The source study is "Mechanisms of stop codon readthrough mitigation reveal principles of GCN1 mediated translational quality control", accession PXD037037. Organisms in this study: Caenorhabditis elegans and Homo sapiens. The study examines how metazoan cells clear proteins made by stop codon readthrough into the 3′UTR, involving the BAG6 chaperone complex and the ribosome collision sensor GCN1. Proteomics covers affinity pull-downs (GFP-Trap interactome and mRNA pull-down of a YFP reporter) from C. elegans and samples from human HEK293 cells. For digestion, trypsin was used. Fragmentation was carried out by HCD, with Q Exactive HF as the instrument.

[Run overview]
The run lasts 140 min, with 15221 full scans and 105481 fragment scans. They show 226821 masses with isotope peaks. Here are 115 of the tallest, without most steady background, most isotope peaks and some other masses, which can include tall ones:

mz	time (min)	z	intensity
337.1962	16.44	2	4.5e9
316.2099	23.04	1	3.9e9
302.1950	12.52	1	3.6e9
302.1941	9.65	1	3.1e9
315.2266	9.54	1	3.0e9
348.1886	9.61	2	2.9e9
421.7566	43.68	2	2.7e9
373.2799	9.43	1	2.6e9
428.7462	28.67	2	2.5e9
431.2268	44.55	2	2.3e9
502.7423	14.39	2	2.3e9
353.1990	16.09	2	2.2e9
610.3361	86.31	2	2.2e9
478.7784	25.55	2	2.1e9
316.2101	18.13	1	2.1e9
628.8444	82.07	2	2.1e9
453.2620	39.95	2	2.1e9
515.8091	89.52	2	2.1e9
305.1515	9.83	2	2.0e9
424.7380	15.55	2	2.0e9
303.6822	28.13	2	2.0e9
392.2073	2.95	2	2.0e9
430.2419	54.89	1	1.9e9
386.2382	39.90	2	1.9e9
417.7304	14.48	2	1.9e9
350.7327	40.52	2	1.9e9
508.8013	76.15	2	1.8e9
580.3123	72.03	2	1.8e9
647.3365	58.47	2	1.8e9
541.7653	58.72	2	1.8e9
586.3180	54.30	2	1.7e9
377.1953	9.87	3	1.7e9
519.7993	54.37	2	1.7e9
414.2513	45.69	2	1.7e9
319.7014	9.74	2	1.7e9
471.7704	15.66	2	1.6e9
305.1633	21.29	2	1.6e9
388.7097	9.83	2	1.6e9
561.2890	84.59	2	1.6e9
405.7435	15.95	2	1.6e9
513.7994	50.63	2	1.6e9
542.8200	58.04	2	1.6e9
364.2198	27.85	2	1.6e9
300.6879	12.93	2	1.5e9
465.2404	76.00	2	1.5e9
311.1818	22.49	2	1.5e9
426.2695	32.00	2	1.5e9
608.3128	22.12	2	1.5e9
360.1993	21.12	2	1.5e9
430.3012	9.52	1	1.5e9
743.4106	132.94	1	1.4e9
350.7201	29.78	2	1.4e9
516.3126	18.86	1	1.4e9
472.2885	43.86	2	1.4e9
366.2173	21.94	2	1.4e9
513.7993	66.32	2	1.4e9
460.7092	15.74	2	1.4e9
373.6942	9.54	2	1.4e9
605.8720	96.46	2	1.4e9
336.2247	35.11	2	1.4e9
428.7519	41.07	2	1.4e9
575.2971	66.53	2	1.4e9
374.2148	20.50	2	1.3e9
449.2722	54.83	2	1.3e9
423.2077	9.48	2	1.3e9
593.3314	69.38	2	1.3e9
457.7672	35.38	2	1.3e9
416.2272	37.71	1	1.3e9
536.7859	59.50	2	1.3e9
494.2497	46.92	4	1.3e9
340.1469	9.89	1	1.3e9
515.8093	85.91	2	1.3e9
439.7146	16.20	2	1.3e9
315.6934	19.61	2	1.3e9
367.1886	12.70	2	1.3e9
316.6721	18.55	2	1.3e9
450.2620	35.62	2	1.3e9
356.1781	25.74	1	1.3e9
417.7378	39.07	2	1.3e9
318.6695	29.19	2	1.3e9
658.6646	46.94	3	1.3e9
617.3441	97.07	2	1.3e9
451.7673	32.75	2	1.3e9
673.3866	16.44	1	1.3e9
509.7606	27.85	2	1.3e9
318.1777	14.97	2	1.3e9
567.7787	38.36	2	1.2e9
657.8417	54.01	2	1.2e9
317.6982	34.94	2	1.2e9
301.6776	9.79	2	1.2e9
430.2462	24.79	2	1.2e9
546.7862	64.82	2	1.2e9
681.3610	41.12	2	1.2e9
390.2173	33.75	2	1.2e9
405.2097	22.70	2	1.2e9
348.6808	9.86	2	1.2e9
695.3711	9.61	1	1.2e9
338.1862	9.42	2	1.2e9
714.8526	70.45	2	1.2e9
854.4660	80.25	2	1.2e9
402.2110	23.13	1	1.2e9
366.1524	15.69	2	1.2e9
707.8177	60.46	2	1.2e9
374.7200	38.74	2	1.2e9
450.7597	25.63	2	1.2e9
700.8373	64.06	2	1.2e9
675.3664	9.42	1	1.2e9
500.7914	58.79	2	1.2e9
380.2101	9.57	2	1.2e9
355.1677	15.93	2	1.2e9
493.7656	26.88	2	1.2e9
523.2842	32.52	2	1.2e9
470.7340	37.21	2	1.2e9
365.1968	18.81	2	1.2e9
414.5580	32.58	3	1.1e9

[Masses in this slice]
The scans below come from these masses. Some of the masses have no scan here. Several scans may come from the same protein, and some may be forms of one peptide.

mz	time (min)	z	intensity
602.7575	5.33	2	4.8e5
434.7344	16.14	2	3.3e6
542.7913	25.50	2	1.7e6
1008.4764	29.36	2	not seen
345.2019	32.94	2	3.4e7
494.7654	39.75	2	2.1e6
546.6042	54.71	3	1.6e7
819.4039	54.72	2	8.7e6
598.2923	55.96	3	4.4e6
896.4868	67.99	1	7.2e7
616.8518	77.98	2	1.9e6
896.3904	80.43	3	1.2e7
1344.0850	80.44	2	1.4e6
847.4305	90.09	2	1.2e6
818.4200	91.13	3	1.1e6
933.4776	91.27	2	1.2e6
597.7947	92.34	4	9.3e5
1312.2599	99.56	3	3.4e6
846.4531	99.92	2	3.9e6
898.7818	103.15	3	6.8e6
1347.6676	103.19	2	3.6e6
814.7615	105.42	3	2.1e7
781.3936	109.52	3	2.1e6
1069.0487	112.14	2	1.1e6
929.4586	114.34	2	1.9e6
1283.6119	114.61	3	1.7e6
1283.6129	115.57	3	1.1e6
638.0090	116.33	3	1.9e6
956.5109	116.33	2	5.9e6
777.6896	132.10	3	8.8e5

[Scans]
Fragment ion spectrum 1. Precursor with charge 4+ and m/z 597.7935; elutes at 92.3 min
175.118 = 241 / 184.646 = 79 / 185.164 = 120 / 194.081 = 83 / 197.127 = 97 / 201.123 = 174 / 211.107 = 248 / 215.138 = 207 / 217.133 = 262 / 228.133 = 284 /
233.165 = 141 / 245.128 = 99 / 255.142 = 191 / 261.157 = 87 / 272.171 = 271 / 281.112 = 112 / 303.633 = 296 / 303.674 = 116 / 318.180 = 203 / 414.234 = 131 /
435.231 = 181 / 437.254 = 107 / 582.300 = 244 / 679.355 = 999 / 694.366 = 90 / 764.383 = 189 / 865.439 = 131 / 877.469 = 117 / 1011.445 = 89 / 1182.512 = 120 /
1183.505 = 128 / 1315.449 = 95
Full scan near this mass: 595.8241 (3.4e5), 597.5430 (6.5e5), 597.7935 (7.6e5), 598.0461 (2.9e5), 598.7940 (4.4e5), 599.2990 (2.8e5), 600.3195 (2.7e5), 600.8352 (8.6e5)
Peak assignments: 175.118 y1, 211.107 b2-NH3, 217.133 int(PF-CO), 228.133 b2, 245.128 int(PF), 255.142 y2-NH3, 272.171 y2, 435.231 y3, 582.300 y4, 679.355 y5, 865.439 y6
ID: VQYSESNHLHVDLWPFYPR isolated at M+1 - probable

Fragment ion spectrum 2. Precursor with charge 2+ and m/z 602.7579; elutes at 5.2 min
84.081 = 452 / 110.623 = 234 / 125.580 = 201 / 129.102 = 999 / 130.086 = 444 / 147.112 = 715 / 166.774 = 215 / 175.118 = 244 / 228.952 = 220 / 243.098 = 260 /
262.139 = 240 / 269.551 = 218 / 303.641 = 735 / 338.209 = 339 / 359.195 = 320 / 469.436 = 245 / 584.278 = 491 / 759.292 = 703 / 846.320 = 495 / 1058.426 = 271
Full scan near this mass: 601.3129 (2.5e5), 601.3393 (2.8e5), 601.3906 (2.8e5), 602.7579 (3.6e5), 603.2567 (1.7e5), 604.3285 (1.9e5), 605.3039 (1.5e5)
Peak assignments: no ion series assigned
ID: unknown

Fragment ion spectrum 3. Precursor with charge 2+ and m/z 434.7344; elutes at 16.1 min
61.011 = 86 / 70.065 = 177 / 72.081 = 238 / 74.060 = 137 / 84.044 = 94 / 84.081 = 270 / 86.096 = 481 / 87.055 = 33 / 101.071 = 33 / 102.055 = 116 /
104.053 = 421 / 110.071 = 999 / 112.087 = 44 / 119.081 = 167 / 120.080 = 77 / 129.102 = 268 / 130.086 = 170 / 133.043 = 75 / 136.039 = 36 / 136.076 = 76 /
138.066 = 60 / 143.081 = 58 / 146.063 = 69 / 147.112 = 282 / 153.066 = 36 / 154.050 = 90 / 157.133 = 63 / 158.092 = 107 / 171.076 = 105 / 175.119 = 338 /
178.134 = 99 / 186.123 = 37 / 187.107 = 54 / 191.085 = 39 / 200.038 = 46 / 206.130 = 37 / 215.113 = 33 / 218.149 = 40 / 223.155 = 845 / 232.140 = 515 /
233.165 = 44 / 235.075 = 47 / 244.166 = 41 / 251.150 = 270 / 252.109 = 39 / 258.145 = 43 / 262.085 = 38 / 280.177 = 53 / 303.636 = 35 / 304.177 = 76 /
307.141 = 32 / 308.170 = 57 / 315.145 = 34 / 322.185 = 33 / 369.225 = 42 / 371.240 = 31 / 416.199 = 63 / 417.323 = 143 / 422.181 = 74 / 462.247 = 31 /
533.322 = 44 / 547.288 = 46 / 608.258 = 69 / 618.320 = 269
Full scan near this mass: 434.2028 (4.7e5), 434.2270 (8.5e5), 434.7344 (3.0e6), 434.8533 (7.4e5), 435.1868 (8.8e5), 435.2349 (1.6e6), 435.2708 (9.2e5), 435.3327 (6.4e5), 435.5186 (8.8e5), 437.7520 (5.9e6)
Peak assignments: 86.096 immonium L/I, 110.071 immonium H, 112.087 immonium R-NH3, 158.092 y1-NH3, 175.119 y1, 215.113 y2-NH3, 223.155 a2, 232.140 y2, 251.150 b2, 304.177 b3-H2O, 322.185 b3, 547.288 y5, 618.320 y6
ID: HIASIDGR - probable

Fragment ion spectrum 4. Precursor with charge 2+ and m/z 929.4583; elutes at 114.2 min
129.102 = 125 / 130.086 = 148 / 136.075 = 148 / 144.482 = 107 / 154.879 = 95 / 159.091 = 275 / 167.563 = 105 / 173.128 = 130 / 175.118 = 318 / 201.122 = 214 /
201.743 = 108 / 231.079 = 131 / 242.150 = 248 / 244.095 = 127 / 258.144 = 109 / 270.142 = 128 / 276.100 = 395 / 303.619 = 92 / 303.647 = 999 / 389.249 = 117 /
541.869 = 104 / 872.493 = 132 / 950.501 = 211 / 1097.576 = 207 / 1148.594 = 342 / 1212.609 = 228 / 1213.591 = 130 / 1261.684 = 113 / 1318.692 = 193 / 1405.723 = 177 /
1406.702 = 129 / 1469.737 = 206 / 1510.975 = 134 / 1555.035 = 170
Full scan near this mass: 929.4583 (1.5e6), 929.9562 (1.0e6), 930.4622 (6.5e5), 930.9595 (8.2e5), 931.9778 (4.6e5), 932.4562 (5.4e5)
Peak assignments: 175.118 y1, 258.144 int(ISG), 276.100 b3, 389.249 y3, 950.501 y8, 1097.576 y9, 1148.594 y10-CH4SO, 1212.609 y10, 1261.684 y11-CH4SO, 1469.737 y13
ID: SGMISGLDFSDIM[+15.9949]VTIR - probable

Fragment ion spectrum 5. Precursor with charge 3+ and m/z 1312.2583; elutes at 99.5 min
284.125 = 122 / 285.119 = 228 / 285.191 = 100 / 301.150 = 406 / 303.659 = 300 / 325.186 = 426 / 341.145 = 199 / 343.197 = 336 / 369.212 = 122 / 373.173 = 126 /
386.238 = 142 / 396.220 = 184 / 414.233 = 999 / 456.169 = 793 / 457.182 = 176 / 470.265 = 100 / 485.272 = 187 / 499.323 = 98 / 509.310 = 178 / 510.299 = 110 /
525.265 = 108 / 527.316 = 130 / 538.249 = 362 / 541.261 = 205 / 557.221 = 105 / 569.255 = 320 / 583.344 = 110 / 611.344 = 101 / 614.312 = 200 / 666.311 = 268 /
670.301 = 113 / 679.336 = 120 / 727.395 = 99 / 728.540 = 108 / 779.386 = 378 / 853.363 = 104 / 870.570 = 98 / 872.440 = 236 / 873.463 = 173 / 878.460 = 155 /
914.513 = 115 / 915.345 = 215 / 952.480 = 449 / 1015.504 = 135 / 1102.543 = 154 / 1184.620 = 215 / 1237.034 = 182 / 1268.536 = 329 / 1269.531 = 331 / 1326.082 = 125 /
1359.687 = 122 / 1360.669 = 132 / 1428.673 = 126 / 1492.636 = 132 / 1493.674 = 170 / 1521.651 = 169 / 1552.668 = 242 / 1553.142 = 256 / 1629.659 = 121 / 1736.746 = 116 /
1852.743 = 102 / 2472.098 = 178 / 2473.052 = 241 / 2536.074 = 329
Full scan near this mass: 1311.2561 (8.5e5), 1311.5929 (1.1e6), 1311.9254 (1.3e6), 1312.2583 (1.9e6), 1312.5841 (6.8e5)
Peak assignments: 301.150 int(TQA), 325.186 b3-H2O, 341.145 int(PEN), 343.197 b3, 373.173 y3-H2O, 386.238 a4, 396.220 b4-H2O, 414.233 b4, 456.169 int(PEND), 499.323 a5, 509.310 b5-H2O, 527.316 b5, 538.249 y4, 569.255 int(PENDI), 666.311 y5, 727.395 b7, 779.386 y6, 878.460 y7, 1015.504 y8, 1102.543 y9, 1268.536 y21²⁺, 1552.668 y26²⁺, 1736.746 y14, 2536.074 y21
ID: LTQAIAETPENDIPETEVEDDEGWM[+15.9949]SHVLQFEDK isolated at M+3 - favoured / LTQAIAETPEN[+0.9840]DIPETEVEDDEGWM[+15.9949]SHVLQFEDK isolated at M+2 - outside chance
The 1 Da shift has two readings: isotope or deamidation.

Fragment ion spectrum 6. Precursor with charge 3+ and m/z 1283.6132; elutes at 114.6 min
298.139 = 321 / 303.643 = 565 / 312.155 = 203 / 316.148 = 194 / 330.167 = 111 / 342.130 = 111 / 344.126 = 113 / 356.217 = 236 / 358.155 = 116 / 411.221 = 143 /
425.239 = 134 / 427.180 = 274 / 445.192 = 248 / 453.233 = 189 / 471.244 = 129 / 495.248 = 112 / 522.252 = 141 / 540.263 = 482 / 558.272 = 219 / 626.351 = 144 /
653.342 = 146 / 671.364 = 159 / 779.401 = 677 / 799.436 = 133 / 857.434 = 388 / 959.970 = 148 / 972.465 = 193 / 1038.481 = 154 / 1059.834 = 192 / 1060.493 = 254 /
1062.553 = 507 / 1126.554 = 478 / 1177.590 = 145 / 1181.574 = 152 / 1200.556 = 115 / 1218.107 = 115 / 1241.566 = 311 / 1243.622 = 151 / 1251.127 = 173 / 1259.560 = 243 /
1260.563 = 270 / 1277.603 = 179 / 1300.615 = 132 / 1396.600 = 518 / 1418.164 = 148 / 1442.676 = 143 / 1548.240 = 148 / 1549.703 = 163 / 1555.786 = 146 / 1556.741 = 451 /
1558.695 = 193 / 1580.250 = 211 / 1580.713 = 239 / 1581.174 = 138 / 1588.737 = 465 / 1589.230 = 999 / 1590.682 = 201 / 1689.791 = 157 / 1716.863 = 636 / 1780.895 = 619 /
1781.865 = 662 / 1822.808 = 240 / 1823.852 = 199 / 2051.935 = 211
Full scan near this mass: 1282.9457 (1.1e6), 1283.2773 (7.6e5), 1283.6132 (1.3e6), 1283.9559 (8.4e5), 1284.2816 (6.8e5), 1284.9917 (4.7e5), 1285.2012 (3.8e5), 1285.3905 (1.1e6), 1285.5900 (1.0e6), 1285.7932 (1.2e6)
Peak assignments: 298.139 int(LDS-H2O), 316.148 int(LDS), 344.126 int(PMD), 356.217 b3, 453.233 b4-H2O, 471.244 b4, 540.263 b5-H2O, 558.272 b5, 653.342 b6-H2O, 671.364 b6, 779.401 y7, 1062.553 y10-CH4SO, 1126.554 y10, 1177.590 y11-CH4SO, 1241.566 y11, 1556.741 y28-CH4SO²⁺, 1580.250 y28-NH3²⁺, 1588.737 y28²⁺, 1589.230 y28²⁺ M+1, 1780.895 y16
ID: ELLDSLPMDAYTHGC[+57.0215]ILHPELTVDSM[+15.9949]IPAYATTR isolated at M+2 - uncertain

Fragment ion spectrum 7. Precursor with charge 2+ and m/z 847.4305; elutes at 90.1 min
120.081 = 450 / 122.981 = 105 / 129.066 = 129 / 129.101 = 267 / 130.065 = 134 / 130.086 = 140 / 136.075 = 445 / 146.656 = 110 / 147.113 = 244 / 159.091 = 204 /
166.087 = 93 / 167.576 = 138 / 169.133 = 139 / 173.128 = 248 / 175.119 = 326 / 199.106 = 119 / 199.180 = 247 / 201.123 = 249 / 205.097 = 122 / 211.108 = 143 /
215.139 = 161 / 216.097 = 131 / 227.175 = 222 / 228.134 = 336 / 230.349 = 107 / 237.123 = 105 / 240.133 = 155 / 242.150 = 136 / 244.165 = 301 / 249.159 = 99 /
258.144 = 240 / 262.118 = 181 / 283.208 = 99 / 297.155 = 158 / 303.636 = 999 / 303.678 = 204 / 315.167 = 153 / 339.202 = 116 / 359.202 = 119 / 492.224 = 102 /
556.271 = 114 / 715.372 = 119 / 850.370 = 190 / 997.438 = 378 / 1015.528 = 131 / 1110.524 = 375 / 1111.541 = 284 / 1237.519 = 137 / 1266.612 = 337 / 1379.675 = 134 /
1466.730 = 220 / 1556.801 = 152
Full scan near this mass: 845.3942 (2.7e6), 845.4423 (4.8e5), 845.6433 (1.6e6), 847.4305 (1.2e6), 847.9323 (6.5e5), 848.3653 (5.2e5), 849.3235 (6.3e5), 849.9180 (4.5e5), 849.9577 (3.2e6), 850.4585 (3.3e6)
Peak assignments: 120.081 immonium F, 175.119 y1, 211.108 b2-NH3, 228.134 b2, 240.133 int(SLG-H2O), 258.144 int(SLG), 297.155 b3-H2O, 315.167 b3, 850.370 y7, 997.438 y8, 1110.524 y9, 1266.612 y11, 1466.730 y13
ID: VQSLGVLFC[+57.0215]Q[+0.9840]GEVTR - probable

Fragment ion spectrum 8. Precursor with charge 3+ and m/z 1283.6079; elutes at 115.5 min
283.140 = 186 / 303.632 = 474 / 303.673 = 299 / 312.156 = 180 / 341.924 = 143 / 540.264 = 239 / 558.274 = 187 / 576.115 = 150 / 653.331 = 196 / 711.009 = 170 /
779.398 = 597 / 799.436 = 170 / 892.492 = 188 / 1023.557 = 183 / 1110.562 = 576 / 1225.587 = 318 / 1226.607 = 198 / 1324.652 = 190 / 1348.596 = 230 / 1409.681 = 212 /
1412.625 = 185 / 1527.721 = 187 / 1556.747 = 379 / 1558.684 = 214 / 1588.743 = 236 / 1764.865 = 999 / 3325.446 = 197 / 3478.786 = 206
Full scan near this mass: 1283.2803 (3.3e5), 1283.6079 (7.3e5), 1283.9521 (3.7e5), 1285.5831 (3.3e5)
Peak assignments: 540.264 b5-H2O, 558.274 b5, 779.398 y7, 892.492 y8, 1110.562 y10, 1225.587 y11, 1324.652 y12, 1556.747 y28-CH4SO²⁺, 1588.743 y28²⁺, 1764.865 y16
ID: ELLDSLPM[+15.9949]DAYTHGC[+57.0215]ILHPELTVDSMIPAYATTR isolated at M+2 - uncertain

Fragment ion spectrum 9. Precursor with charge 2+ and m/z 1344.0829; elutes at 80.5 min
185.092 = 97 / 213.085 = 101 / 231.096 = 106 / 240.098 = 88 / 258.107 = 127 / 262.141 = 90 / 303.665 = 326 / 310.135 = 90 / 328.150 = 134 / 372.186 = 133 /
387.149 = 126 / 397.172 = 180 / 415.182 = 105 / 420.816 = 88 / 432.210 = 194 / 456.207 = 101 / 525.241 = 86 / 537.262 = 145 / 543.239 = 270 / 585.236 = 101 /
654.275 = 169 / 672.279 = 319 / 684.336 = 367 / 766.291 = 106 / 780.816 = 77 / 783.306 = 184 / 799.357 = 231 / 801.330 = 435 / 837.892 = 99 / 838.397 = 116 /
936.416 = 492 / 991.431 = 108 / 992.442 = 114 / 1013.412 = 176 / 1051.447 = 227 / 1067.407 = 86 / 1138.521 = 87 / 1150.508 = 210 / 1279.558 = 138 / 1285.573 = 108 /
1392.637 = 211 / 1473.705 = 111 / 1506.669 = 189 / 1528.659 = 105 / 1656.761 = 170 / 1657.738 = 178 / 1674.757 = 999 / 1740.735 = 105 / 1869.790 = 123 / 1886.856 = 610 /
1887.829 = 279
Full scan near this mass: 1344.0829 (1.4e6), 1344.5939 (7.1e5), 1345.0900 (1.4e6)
Peak assignments: 185.092 b2, 213.085 int(PD), 231.096 int(TE), 240.098 int(EQ-H2O), 258.107 int(EQ), 262.141 y2, 328.150 int(PTE), 372.186 y3-H2O, 387.149 int(EQE), 397.172 b4-H2O, 415.182 b4, 456.207 int(PTEQ), 537.262 y4, 543.239 b5, 654.275 b6-H2O, 672.279 b6, 684.336 y5, 783.306 b7-H2O, 799.357 y6, 801.330 b7, 837.892 y14²⁺, 838.397 y14²⁺ M+1, 936.416 y7, 1013.412 b9, 1051.447 y8, 1150.508 y9, 1279.558 y10, 1392.637 y11, 1506.669 y12, 1656.761 y14-H2O, 1657.738 y14-NH3, 1674.757 y14, 1886.856 y16
ID: SPTEQEEPDPANLEVDHDFFQDK - secure

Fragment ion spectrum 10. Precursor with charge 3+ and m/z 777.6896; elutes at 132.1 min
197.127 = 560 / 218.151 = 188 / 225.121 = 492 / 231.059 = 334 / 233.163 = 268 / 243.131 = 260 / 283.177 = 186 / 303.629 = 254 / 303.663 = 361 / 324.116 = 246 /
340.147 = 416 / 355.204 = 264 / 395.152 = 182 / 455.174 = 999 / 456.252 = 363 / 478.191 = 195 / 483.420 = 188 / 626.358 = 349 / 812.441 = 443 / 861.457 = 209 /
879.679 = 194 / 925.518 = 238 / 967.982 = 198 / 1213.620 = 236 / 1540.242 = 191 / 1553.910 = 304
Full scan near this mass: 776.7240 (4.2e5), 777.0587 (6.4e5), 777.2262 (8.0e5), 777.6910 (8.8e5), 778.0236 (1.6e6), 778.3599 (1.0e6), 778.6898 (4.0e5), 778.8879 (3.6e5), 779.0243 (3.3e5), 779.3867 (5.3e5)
Peak assignments: 197.127 a2, 218.151 y2, 225.121 b2, 231.059 int(DD), 243.131 int(LE), 340.147 b3, 355.204 y3, 455.174 b4, 456.252 y4, 626.358 y6, 812.441 y7, 925.518 y8
ID: [-17.0265]-QLDDFLEDC[+57.0215]ASELWAVTHAK - probable

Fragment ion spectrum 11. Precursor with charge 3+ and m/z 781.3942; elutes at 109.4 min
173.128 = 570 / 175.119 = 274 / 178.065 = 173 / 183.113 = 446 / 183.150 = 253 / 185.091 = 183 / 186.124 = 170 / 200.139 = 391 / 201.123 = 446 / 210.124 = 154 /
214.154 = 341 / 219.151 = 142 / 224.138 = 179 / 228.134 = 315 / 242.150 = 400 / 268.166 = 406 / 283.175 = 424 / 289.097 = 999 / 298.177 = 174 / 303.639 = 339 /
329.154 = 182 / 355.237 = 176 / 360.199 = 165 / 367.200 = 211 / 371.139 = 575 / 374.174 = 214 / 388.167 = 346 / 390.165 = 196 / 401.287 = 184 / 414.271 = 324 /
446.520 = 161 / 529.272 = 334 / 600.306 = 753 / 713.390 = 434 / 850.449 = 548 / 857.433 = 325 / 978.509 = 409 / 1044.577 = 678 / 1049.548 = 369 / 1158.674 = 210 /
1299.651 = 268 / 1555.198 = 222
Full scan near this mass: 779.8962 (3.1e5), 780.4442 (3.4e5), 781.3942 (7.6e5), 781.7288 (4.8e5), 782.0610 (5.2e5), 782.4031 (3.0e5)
Peak assignments: 173.128 int(SI-CO), 175.119 y1, 183.113 int(SI-H2O), 200.139 a2, 201.123 int(SI), 210.124 b2-H2O, 214.154 int(QL-CO), 228.134 b2, 242.150 int(QL), 268.166 int(LPG), 289.097 int(C[+57.0215]Q), 329.154 y3, 371.139 b3-NH3, 388.167 b3, 529.272 y5, 600.306 y6, 713.390 y7, 850.449 y8, 857.433 y16²⁺, 978.509 y9, 1049.548 y10, 1299.651 y12
ID: QVC[+57.0215]QLPGLFSYAQHIASID[-18.0106]GR - probable

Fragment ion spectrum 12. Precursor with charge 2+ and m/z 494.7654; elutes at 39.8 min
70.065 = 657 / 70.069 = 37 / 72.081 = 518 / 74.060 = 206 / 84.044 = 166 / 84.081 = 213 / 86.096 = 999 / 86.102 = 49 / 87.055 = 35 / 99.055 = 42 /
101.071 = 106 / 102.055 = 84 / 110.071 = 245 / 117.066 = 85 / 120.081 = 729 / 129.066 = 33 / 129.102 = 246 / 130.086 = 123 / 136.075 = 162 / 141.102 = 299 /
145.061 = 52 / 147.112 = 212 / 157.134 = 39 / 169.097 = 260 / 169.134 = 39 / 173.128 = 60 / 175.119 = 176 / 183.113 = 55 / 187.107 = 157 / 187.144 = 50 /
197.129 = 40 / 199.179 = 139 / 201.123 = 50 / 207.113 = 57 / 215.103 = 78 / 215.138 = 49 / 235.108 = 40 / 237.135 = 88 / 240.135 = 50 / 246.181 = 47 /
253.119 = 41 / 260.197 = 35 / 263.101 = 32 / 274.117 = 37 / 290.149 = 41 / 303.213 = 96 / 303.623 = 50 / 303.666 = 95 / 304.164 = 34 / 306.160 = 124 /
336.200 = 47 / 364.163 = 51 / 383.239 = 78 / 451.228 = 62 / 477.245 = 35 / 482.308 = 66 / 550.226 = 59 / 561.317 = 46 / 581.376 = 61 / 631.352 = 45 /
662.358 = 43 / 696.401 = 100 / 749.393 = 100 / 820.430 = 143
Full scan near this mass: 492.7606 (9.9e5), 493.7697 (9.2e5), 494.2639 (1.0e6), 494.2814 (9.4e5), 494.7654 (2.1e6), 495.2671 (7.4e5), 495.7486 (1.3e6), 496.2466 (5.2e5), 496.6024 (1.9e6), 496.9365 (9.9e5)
Peak assignments: 70.065 immonium P, 74.060 immonium T, 86.096 immonium L/I, 141.102 a2, 169.097 b2, 175.119 y1, 240.135 b3, 561.317 y4, 662.358 y5, 749.393 y6, 820.430 y7
ID: APASTLC[+57.0215]LR - secure

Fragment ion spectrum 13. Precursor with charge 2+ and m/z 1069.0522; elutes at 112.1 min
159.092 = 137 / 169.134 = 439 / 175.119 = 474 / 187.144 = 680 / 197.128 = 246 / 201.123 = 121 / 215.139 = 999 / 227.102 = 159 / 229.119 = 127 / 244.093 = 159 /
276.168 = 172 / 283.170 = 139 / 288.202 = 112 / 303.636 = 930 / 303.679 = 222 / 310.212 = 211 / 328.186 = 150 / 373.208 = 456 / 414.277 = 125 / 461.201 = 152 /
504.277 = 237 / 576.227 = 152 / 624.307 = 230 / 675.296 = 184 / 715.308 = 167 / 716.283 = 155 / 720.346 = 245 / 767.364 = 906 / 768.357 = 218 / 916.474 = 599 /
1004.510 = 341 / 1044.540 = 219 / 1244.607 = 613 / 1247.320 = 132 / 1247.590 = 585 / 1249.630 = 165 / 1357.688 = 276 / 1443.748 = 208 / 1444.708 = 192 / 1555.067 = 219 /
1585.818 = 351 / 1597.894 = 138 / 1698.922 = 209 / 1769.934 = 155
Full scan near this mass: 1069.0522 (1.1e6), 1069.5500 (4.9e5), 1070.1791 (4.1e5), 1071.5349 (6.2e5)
Peak assignments: no ion series assigned
ID: no reliable match

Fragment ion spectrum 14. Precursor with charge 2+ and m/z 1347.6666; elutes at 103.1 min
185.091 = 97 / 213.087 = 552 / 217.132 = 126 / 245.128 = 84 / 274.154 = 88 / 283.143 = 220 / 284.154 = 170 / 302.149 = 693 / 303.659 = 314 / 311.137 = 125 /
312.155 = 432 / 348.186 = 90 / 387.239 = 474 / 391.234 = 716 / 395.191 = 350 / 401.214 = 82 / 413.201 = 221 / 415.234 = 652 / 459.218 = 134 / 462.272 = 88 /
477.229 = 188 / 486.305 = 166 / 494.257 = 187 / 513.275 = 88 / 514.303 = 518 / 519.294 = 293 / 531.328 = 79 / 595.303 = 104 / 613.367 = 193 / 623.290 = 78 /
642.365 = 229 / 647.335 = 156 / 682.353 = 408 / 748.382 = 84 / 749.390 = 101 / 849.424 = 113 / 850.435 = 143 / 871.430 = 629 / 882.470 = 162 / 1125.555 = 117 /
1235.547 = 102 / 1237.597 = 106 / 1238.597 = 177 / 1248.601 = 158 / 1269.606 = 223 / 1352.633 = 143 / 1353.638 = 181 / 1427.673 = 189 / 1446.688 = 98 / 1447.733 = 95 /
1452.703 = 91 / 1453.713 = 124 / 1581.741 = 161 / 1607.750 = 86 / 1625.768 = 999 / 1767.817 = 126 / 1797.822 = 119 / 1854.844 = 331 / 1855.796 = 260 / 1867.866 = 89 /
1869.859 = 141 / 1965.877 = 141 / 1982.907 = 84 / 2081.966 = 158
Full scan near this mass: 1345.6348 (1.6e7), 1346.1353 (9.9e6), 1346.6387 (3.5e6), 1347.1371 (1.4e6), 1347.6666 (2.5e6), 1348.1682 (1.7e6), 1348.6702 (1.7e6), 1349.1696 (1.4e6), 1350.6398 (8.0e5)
Peak assignments: 302.149 int(PGF), 391.234 y3, 401.214 int(VPGF), 415.234 int(PGFI), 462.272 y4, 514.303 int(PGFIV), 519.294 y5, 613.367 b6, 682.353 y6, 882.470 y8, 1125.555 y11, 1248.601 y26²⁺, 1269.606 y13, 1352.633 y14-H2O, 1353.638 y14-NH3, 1427.673 y15, 1607.750 y17-H2O, 1625.768 y17, 1797.822 y19, 1854.844 y20, 1965.877 y21-NH3, 1982.907 y21, 2081.966 y22
ID: VVPGFIVQGGDPTGTGSGGESIYGAPFK - secure

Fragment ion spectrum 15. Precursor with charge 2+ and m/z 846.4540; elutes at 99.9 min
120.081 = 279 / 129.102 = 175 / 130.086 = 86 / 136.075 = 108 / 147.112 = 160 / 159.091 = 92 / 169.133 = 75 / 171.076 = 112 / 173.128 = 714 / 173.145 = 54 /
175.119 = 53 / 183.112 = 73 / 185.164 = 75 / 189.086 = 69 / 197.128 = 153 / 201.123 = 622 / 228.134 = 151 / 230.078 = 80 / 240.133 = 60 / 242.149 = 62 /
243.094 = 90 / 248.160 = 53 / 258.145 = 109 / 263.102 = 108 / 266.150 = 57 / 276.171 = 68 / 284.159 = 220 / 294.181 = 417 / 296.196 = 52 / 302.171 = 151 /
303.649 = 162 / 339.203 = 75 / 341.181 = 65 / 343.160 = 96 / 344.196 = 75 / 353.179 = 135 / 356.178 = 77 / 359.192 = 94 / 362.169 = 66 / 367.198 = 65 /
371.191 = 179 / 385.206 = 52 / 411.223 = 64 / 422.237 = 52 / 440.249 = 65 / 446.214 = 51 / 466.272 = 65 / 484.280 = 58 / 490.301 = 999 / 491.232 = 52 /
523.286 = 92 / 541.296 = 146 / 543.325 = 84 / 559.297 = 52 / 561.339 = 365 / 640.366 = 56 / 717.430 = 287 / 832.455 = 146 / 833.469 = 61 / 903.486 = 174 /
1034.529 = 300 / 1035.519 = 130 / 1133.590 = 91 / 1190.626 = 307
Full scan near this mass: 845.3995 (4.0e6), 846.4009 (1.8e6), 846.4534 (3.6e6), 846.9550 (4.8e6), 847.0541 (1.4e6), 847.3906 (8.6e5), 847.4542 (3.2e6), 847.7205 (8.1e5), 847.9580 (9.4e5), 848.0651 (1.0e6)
Peak assignments: 120.081 immonium F, 129.102 y1-H2O, 130.086 y1-NH3, 147.112 y1, 169.133 int(PV-CO), 171.076 int(TS-H2O), 173.128 a2, 183.112 b2-H2O, 189.086 int(TS), 197.128 int(PV), 201.123 b2, 228.134 int(GVA), 240.133 int(SLG-H2O), 258.145 int(SLG), 276.171 y2-H2O, 284.159 b3-H2O, 294.181 y2, 302.171 b3, 343.160 int(ADGV), 344.196 int(PVF), 359.192 int(TSLG), 371.191 b4-H2O, 484.280 b5-H2O, 490.301 y4, 541.296 b6-H2O, 561.339 y5, 640.366 b7-H2O, 717.430 y7, 832.455 y8, 903.486 y9, 1034.529 y10, 1133.590 y11, 1190.626 y12
ID: TVTSLGVMADGVAPVFK - secure

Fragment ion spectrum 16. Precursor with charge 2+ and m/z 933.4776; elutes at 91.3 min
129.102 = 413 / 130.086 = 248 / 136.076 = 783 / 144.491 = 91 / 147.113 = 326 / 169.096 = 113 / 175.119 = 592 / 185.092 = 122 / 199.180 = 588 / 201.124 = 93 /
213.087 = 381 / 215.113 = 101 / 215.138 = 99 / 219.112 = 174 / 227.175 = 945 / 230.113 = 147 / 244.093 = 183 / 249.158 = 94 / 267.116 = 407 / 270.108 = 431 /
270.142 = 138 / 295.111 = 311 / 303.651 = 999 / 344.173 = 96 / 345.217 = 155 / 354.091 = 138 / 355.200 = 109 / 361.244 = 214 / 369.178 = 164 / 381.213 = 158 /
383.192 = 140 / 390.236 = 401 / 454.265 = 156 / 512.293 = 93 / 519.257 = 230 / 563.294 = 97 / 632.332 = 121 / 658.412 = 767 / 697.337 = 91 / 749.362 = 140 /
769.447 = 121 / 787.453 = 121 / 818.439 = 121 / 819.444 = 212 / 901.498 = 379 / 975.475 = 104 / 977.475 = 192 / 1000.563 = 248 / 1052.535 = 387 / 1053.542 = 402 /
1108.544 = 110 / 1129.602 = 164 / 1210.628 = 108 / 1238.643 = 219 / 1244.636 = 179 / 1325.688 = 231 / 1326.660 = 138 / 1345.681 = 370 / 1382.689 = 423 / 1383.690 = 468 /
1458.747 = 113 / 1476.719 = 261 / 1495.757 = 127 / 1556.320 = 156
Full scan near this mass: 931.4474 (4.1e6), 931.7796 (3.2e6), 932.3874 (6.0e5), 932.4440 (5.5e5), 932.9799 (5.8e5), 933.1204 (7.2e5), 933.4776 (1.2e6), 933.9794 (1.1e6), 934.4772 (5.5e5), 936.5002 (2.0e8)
Peak assignments: 129.102 a2, 175.119 y1, 270.108 int(GPD), 369.178 b4, 383.192 int(GPDL), 519.257 y4, 632.332 y5, 818.439 y7, 819.444 y7 M+1, 1052.535 y9, 1053.542 y9 M+1, 1238.643 y11, 1325.688 y12, 1345.681 b14, 1382.689 y13, 1383.690 y13 M+1, 1495.757 y14
ID: VGPDLGSSVSFSVISQER isolated at M+2 - secure

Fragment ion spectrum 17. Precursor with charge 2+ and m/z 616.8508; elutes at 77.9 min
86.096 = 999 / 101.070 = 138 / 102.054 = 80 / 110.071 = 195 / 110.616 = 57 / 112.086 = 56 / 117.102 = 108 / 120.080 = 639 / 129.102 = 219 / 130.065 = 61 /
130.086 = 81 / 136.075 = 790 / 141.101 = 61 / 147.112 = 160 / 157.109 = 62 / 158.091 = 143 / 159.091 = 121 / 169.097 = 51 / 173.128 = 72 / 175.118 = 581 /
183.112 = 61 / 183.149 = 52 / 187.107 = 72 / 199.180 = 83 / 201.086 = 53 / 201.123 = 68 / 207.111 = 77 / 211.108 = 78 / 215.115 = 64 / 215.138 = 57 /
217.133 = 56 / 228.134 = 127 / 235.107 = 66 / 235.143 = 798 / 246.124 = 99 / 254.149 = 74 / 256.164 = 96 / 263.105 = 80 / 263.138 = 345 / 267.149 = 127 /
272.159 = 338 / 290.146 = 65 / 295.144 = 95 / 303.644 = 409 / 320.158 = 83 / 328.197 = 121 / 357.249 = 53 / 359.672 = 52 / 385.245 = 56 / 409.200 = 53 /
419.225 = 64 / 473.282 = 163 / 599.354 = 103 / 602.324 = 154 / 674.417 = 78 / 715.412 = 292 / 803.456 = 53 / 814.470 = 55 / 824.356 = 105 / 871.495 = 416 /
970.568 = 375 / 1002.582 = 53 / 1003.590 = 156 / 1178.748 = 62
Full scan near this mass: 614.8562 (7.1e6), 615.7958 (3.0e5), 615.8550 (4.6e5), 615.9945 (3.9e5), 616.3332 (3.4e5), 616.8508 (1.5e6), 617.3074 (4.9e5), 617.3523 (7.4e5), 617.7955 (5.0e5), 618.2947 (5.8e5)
Peak assignments: 86.096 immonium L/I, 102.054 immonium E, 112.086 immonium R-NH3, 136.075 immonium Y, 157.109 y1-H2O, 158.091 y1-NH3, 175.118 y1, 201.086 int(EA), 228.134 int(AGV), 235.143 a2, 256.164 int(VVG), 263.138 b2, 419.225 b4, 473.282 y5, 602.324 y6, 715.412 y7, 814.470 y8, 871.495 y9, 970.568 y10
ID: YVVGVLEAAGVR - secure

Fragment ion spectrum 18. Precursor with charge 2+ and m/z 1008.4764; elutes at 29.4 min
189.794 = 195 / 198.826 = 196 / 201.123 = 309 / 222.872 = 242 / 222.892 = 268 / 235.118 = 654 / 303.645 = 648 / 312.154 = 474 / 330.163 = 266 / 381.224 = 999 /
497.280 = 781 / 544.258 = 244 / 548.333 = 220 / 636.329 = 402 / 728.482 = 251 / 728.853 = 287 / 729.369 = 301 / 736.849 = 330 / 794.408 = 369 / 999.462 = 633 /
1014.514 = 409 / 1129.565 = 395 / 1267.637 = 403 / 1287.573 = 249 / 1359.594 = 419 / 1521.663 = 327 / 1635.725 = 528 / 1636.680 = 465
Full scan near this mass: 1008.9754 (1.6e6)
Peak assignments: 201.123 b2, 235.118 int(PH), 312.154 b3-H2O, 330.163 b3, 381.224 y3, 544.258 b5, 729.369 y6, 736.849 y12²⁺, 999.462 prec-H2O²⁺, 1014.514 y8, 1129.565 y9, 1287.573 b11, 1359.594 y11, 1521.663 b13, 1635.725 b14
ID: LSEVDIDDDERPHNPHK - secure

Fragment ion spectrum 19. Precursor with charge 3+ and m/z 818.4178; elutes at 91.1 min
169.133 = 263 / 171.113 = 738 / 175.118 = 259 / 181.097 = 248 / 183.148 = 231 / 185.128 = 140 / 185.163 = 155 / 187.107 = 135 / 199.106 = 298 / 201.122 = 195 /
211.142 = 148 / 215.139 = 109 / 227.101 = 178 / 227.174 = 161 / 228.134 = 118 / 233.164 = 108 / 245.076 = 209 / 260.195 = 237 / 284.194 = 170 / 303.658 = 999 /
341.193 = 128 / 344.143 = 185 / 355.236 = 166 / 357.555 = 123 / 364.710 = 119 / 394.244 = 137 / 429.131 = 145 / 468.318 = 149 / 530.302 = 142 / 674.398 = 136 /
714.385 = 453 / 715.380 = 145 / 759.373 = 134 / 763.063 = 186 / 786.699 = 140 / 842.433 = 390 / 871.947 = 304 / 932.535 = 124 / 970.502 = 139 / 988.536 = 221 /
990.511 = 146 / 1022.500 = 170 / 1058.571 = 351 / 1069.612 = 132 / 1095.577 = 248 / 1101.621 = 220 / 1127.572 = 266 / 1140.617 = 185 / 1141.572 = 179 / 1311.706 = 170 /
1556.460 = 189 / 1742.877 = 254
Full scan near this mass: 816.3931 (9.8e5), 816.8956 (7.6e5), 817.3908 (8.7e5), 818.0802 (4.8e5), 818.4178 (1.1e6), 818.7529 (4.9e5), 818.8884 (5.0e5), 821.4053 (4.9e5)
Peak assignments: 171.113 a2, 181.097 b2-H2O, 199.106 b2, 344.143 int(DID), 871.947 y15²⁺, 988.536 y8, 1022.500 y18²⁺, 1101.621 y9, 1127.572 y20²⁺, 1311.706 y11-H2O, 1742.877 y15
ID: TPPLGPM[+15.9949]PNSDIDLSNLERLEK isolated at M+1 - probable

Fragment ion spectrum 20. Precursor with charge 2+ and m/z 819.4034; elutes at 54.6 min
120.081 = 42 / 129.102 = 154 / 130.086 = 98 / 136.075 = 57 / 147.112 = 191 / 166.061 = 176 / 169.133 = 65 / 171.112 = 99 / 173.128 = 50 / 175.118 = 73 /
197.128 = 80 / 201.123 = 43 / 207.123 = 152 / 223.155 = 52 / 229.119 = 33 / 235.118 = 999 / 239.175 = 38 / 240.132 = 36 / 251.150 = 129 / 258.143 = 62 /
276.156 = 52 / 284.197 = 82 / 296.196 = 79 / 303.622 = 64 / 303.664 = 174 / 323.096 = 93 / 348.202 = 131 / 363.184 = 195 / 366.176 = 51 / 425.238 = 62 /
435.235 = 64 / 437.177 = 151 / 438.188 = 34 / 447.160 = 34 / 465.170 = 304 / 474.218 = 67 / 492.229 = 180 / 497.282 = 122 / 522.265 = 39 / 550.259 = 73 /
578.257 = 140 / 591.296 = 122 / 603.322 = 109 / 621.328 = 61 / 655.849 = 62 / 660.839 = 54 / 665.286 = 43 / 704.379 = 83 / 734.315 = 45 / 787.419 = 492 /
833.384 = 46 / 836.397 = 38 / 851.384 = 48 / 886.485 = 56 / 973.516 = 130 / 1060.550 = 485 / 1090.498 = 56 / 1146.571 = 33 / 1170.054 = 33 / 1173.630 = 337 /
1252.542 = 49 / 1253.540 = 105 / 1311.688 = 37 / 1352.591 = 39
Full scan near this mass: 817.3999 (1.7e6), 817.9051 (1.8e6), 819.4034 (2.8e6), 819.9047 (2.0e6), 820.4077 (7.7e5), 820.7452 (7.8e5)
Peak assignments: 129.102 y1-H2O, 130.086 y1-NH3, 147.112 y1, 169.133 int(VP-CO), 173.128 int(LS-CO), 197.128 int(VP), 201.123 int(LS), 207.123 int(PH-CO), 223.155 int(HL-CO), 229.119 int(VE), 235.118 int(PH), 251.150 int(HL), 258.143 y2-H2O, 276.156 y2, 296.196 int(VPV), 348.202 int(PHL), 363.184 y3, 425.238 int(PVVE), 435.235 y8-NH3²⁺, 437.177 a4, 447.160 b4-H2O, 465.170 b4, 474.218 y4-H2O, 492.229 y4, 522.265 y10-NH3²⁺, 550.259 a5, 578.257 b5, 591.296 y5, 655.849 y12²⁺, 665.286 b6, 704.379 y13²⁺, 734.315 b7-H2O, 787.419 y7, 833.384 b8-H2O, 851.384 b8, 886.485 y8, 973.516 y9, 1060.550 y10, 1146.571 b11, 1173.630 y11
ID: DDPHLSSVPVVESEK - secure

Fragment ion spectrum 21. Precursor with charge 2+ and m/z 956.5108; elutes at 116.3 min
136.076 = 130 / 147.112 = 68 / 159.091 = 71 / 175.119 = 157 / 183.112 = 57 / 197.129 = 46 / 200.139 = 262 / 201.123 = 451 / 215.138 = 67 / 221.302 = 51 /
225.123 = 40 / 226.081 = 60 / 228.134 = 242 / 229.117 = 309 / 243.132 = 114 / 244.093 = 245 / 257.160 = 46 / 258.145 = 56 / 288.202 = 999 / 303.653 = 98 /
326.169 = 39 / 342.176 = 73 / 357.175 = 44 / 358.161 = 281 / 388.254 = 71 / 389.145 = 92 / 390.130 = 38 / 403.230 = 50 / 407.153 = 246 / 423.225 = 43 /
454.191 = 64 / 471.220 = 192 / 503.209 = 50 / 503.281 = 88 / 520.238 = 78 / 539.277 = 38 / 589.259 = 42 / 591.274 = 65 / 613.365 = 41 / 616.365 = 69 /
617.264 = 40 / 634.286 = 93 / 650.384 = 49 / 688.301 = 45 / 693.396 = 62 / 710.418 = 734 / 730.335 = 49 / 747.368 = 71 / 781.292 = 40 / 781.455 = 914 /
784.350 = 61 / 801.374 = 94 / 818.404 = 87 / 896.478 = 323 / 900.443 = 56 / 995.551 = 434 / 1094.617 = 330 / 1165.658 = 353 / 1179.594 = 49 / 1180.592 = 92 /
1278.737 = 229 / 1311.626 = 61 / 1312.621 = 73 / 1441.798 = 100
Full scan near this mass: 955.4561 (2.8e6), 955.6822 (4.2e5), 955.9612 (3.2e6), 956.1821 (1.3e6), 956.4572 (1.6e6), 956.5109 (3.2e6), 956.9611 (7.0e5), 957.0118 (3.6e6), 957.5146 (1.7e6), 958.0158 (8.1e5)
Peak assignments: 136.076 immonium Y, 175.119 y1, 200.139 a2, 226.081 int(NE-H2O), 228.134 b2, 244.093 int(NE), 288.202 y2, 326.169 int(PLD), 342.176 b3, 357.175 int(INE), 389.145 int(NEY-H2O), 403.230 y3, 407.153 int(NEY), 423.225 int(PPLD), 454.191 b4-NH3, 471.220 b4, 520.238 int(INEY), 613.365 y5, 617.264 b5-NH3, 634.286 b5, 693.396 y6-NH3, 710.418 y6, 730.335 b6-NH3, 747.368 b6, 781.455 y7, 801.374 b7-NH3, 818.404 b7, 896.478 y8, 900.443 b8-NH3, 995.551 y9, 1094.617 y10, 1165.658 y11, 1278.737 y12, 1441.798 y13
ID: NINEYLAVVDAPPLDLR - secure
Apparently also in the isolation window: DLELEMGDDYILDLQK (2+, m/z 955.46): 147.112 y1, 229.117 b2, 358.161 b3, 388.254 y3, 503.281 y4, 616.365 y5, 1179.594 y10

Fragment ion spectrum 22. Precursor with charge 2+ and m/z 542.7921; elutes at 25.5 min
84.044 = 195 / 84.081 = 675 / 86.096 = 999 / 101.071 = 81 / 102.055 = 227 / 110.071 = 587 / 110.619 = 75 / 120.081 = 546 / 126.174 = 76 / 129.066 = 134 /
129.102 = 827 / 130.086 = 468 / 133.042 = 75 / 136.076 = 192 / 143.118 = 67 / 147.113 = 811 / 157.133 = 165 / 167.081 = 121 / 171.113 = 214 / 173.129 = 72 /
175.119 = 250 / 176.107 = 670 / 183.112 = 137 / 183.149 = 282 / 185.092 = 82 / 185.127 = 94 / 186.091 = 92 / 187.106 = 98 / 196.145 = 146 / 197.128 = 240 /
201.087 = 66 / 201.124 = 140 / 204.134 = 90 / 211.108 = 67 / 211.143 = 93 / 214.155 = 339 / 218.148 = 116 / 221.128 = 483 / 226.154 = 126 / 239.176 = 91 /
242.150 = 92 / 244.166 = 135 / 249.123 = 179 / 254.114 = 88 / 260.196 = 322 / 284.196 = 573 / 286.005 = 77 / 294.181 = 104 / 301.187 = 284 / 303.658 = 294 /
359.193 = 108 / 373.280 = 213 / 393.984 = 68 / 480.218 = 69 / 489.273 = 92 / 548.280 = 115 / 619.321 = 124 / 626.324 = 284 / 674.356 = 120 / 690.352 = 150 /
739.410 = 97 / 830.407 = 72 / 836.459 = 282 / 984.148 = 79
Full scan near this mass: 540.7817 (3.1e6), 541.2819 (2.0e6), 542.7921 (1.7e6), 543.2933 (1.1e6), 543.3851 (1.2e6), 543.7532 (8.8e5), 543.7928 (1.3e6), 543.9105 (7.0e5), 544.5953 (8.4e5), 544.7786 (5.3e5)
Peak assignments: 84.044 immonium E-H2O, 84.081 immonium K-NH3, 86.096 immonium L/I, 102.055 immonium E, 110.071 immonium H, 120.081 immonium F, 129.102 y1-H2O, 130.086 y1-NH3, 147.113 y1, 201.124 y2-NH3, 218.148 y2, 221.128 a2, 249.123 b2, 548.280 int(PLHEA), 619.321 int(PLHEAA), 626.324 y6, 739.410 y7, 836.459 y8
ID: FTPLHEAAAK - secure

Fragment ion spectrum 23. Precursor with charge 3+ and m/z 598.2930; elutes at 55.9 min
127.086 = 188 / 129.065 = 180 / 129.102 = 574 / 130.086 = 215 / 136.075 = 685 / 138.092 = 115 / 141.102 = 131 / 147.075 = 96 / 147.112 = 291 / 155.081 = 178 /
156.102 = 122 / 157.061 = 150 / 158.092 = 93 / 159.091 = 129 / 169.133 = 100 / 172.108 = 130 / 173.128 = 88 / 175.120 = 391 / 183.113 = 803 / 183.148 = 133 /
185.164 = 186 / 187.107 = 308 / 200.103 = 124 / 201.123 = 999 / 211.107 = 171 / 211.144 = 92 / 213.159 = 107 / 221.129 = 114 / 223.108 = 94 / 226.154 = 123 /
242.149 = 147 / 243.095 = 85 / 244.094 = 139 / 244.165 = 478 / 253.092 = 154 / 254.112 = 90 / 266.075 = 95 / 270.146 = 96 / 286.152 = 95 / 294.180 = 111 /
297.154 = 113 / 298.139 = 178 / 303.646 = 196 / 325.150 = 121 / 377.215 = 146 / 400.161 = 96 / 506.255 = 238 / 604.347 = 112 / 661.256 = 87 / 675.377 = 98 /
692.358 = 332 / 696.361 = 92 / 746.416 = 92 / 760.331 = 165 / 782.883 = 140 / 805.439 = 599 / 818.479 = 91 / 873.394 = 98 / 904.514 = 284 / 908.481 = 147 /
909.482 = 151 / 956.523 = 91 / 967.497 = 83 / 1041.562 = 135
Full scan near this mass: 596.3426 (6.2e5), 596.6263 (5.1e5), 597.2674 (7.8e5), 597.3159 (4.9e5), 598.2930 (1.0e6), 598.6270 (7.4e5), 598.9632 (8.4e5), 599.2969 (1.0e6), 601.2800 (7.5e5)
Peak assignments: 158.092 y1-NH3, 175.120 y1, 201.123 a2, 211.107 b2-H2O, 298.139 b3-H2O, 377.215 y3, 400.161 int(FDH), 506.255 y4, 692.358 y5, 782.883 y13²⁺, 805.439 y6, 904.514 y7, 1041.562 y8
ID: EVSSSFDHVIK[+58.0055]ETTR - favoured

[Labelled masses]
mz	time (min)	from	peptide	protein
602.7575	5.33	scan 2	no label	-
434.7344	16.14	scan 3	HIASIDGR	MTCH2
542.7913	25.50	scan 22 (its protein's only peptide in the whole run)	FTPLHEAAAK	TNKS (or a close relative) (rests on one peptide)
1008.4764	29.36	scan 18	LSEVDIDDDERPHNPHK	CWC27
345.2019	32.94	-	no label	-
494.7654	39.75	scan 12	APASTLC[+57.0215]LR	FBXW11
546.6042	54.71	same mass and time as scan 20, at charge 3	DDPHLSSVPVVESEK	CWC27
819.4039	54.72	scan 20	DDPHLSSVPVVESEK	CWC27
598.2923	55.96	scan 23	EVSSSFDHVIK[+58.0055]ETTR (uncertain)	MTCH2, if the peptide is right
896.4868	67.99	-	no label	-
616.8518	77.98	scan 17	YVVGVLEAAGVR	FKRP
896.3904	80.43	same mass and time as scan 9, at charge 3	SPTEQEEPDPANLEVDHDFFQDK	FOXRED1
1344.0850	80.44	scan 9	SPTEQEEPDPANLEVDHDFFQDK	FOXRED1
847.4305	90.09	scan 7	VQSLGVLFC[+57.0215]Q[+0.9840]GEVTR	FOXRED1
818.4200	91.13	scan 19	TPPLGPM[+15.9949]PNSDIDLSNLERLEK isolated at M+1	MRPL38
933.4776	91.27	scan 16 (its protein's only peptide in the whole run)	VGPDLGSSVSFSVISQER isolated at M+2	KIAA0753 (rests on one peptide)
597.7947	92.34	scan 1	VQYSESNHLHVDLWPFYPR isolated at M+1	FKRP
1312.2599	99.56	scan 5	LTQAIAETPENDIPETEVEDDEGWM[+15.9949]SHVLQFEDK isolated at M+3 (uncertain)	CWC27
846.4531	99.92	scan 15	TVTSLGVMADGVAPVFK	WBP4
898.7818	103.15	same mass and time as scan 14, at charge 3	VVPGFIVQGGDPTGTGSGGESIYGAPFK	CWC27
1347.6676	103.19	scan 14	VVPGFIVQGGDPTGTGSGGESIYGAPFK	CWC27
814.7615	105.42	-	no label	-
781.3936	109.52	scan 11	QVC[+57.0215]QLPGLFSYAQHIASID[-18.0106]GR	MTCH2
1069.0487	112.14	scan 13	no label	-
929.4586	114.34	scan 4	SGMISGLDFSDIM[+15.9949]VTIR	SLC25A12
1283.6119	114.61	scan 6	ELLDSLPMDAYTHGC[+57.0215]ILHPELTVDSM[+15.9949]IPAYATTR isolated at M+2 (uncertain)	GDAP1, if the peptide is right
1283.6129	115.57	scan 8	ELLDSLPM[+15.9949]DAYTHGC[+57.0215]ILHPELTVDSMIPAYATTR isolated at M+2 (uncertain)	GDAP1, if the peptide is right
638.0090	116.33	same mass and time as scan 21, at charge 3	NINEYLAVVDAPPLDLR	FOXRED1
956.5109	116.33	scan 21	NINEYLAVVDAPPLDLR	FOXRED1
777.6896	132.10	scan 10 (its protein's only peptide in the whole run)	[-17.0265]-QLDDFLEDC[+57.0215]ASELWAVTHAK	KIAA0753 (rests on one peptide)

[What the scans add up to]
- Scans 1 and 17: 2 peptides of Ribitol 5-phosphate transferase FKRP (FKRP, Q9H9S5, Homo sapiens). These scans cover residues 328-339 and 405-423 of its 495 residues.
- Scans 3 and 11: 2 peptides of Mitochondrial carrier homolog 2 (MTCH2, Q9Y6C9, Homo sapiens). These scans cover residues 47-67 of its 303 residues. Scan 23 may belong here too.
- Scans 5, 14, 18 and 20: 4 peptides of Spliceosome-associated protein CWC27 homolog (CWC27, Q6UX04, Homo sapiens). These scans cover residues 57-84, 144-160, 238-252 and 396-429 of its 472 residues.
- Scans 7, 9 and 21: 3 peptides of FAD-dependent oxidoreductase domain-containing protein 1 (FOXRED1, Q96CU9, Homo sapiens). These scans cover residues 137-153, 231-245 and 364-386 of its 486 residues.
- Scans 10 and 16: 2 peptides of Protein moonraker (KIAA0753, Q2KHM9, Homo sapiens). These scans cover residues 79-96 and 737-756 of its 967 residues.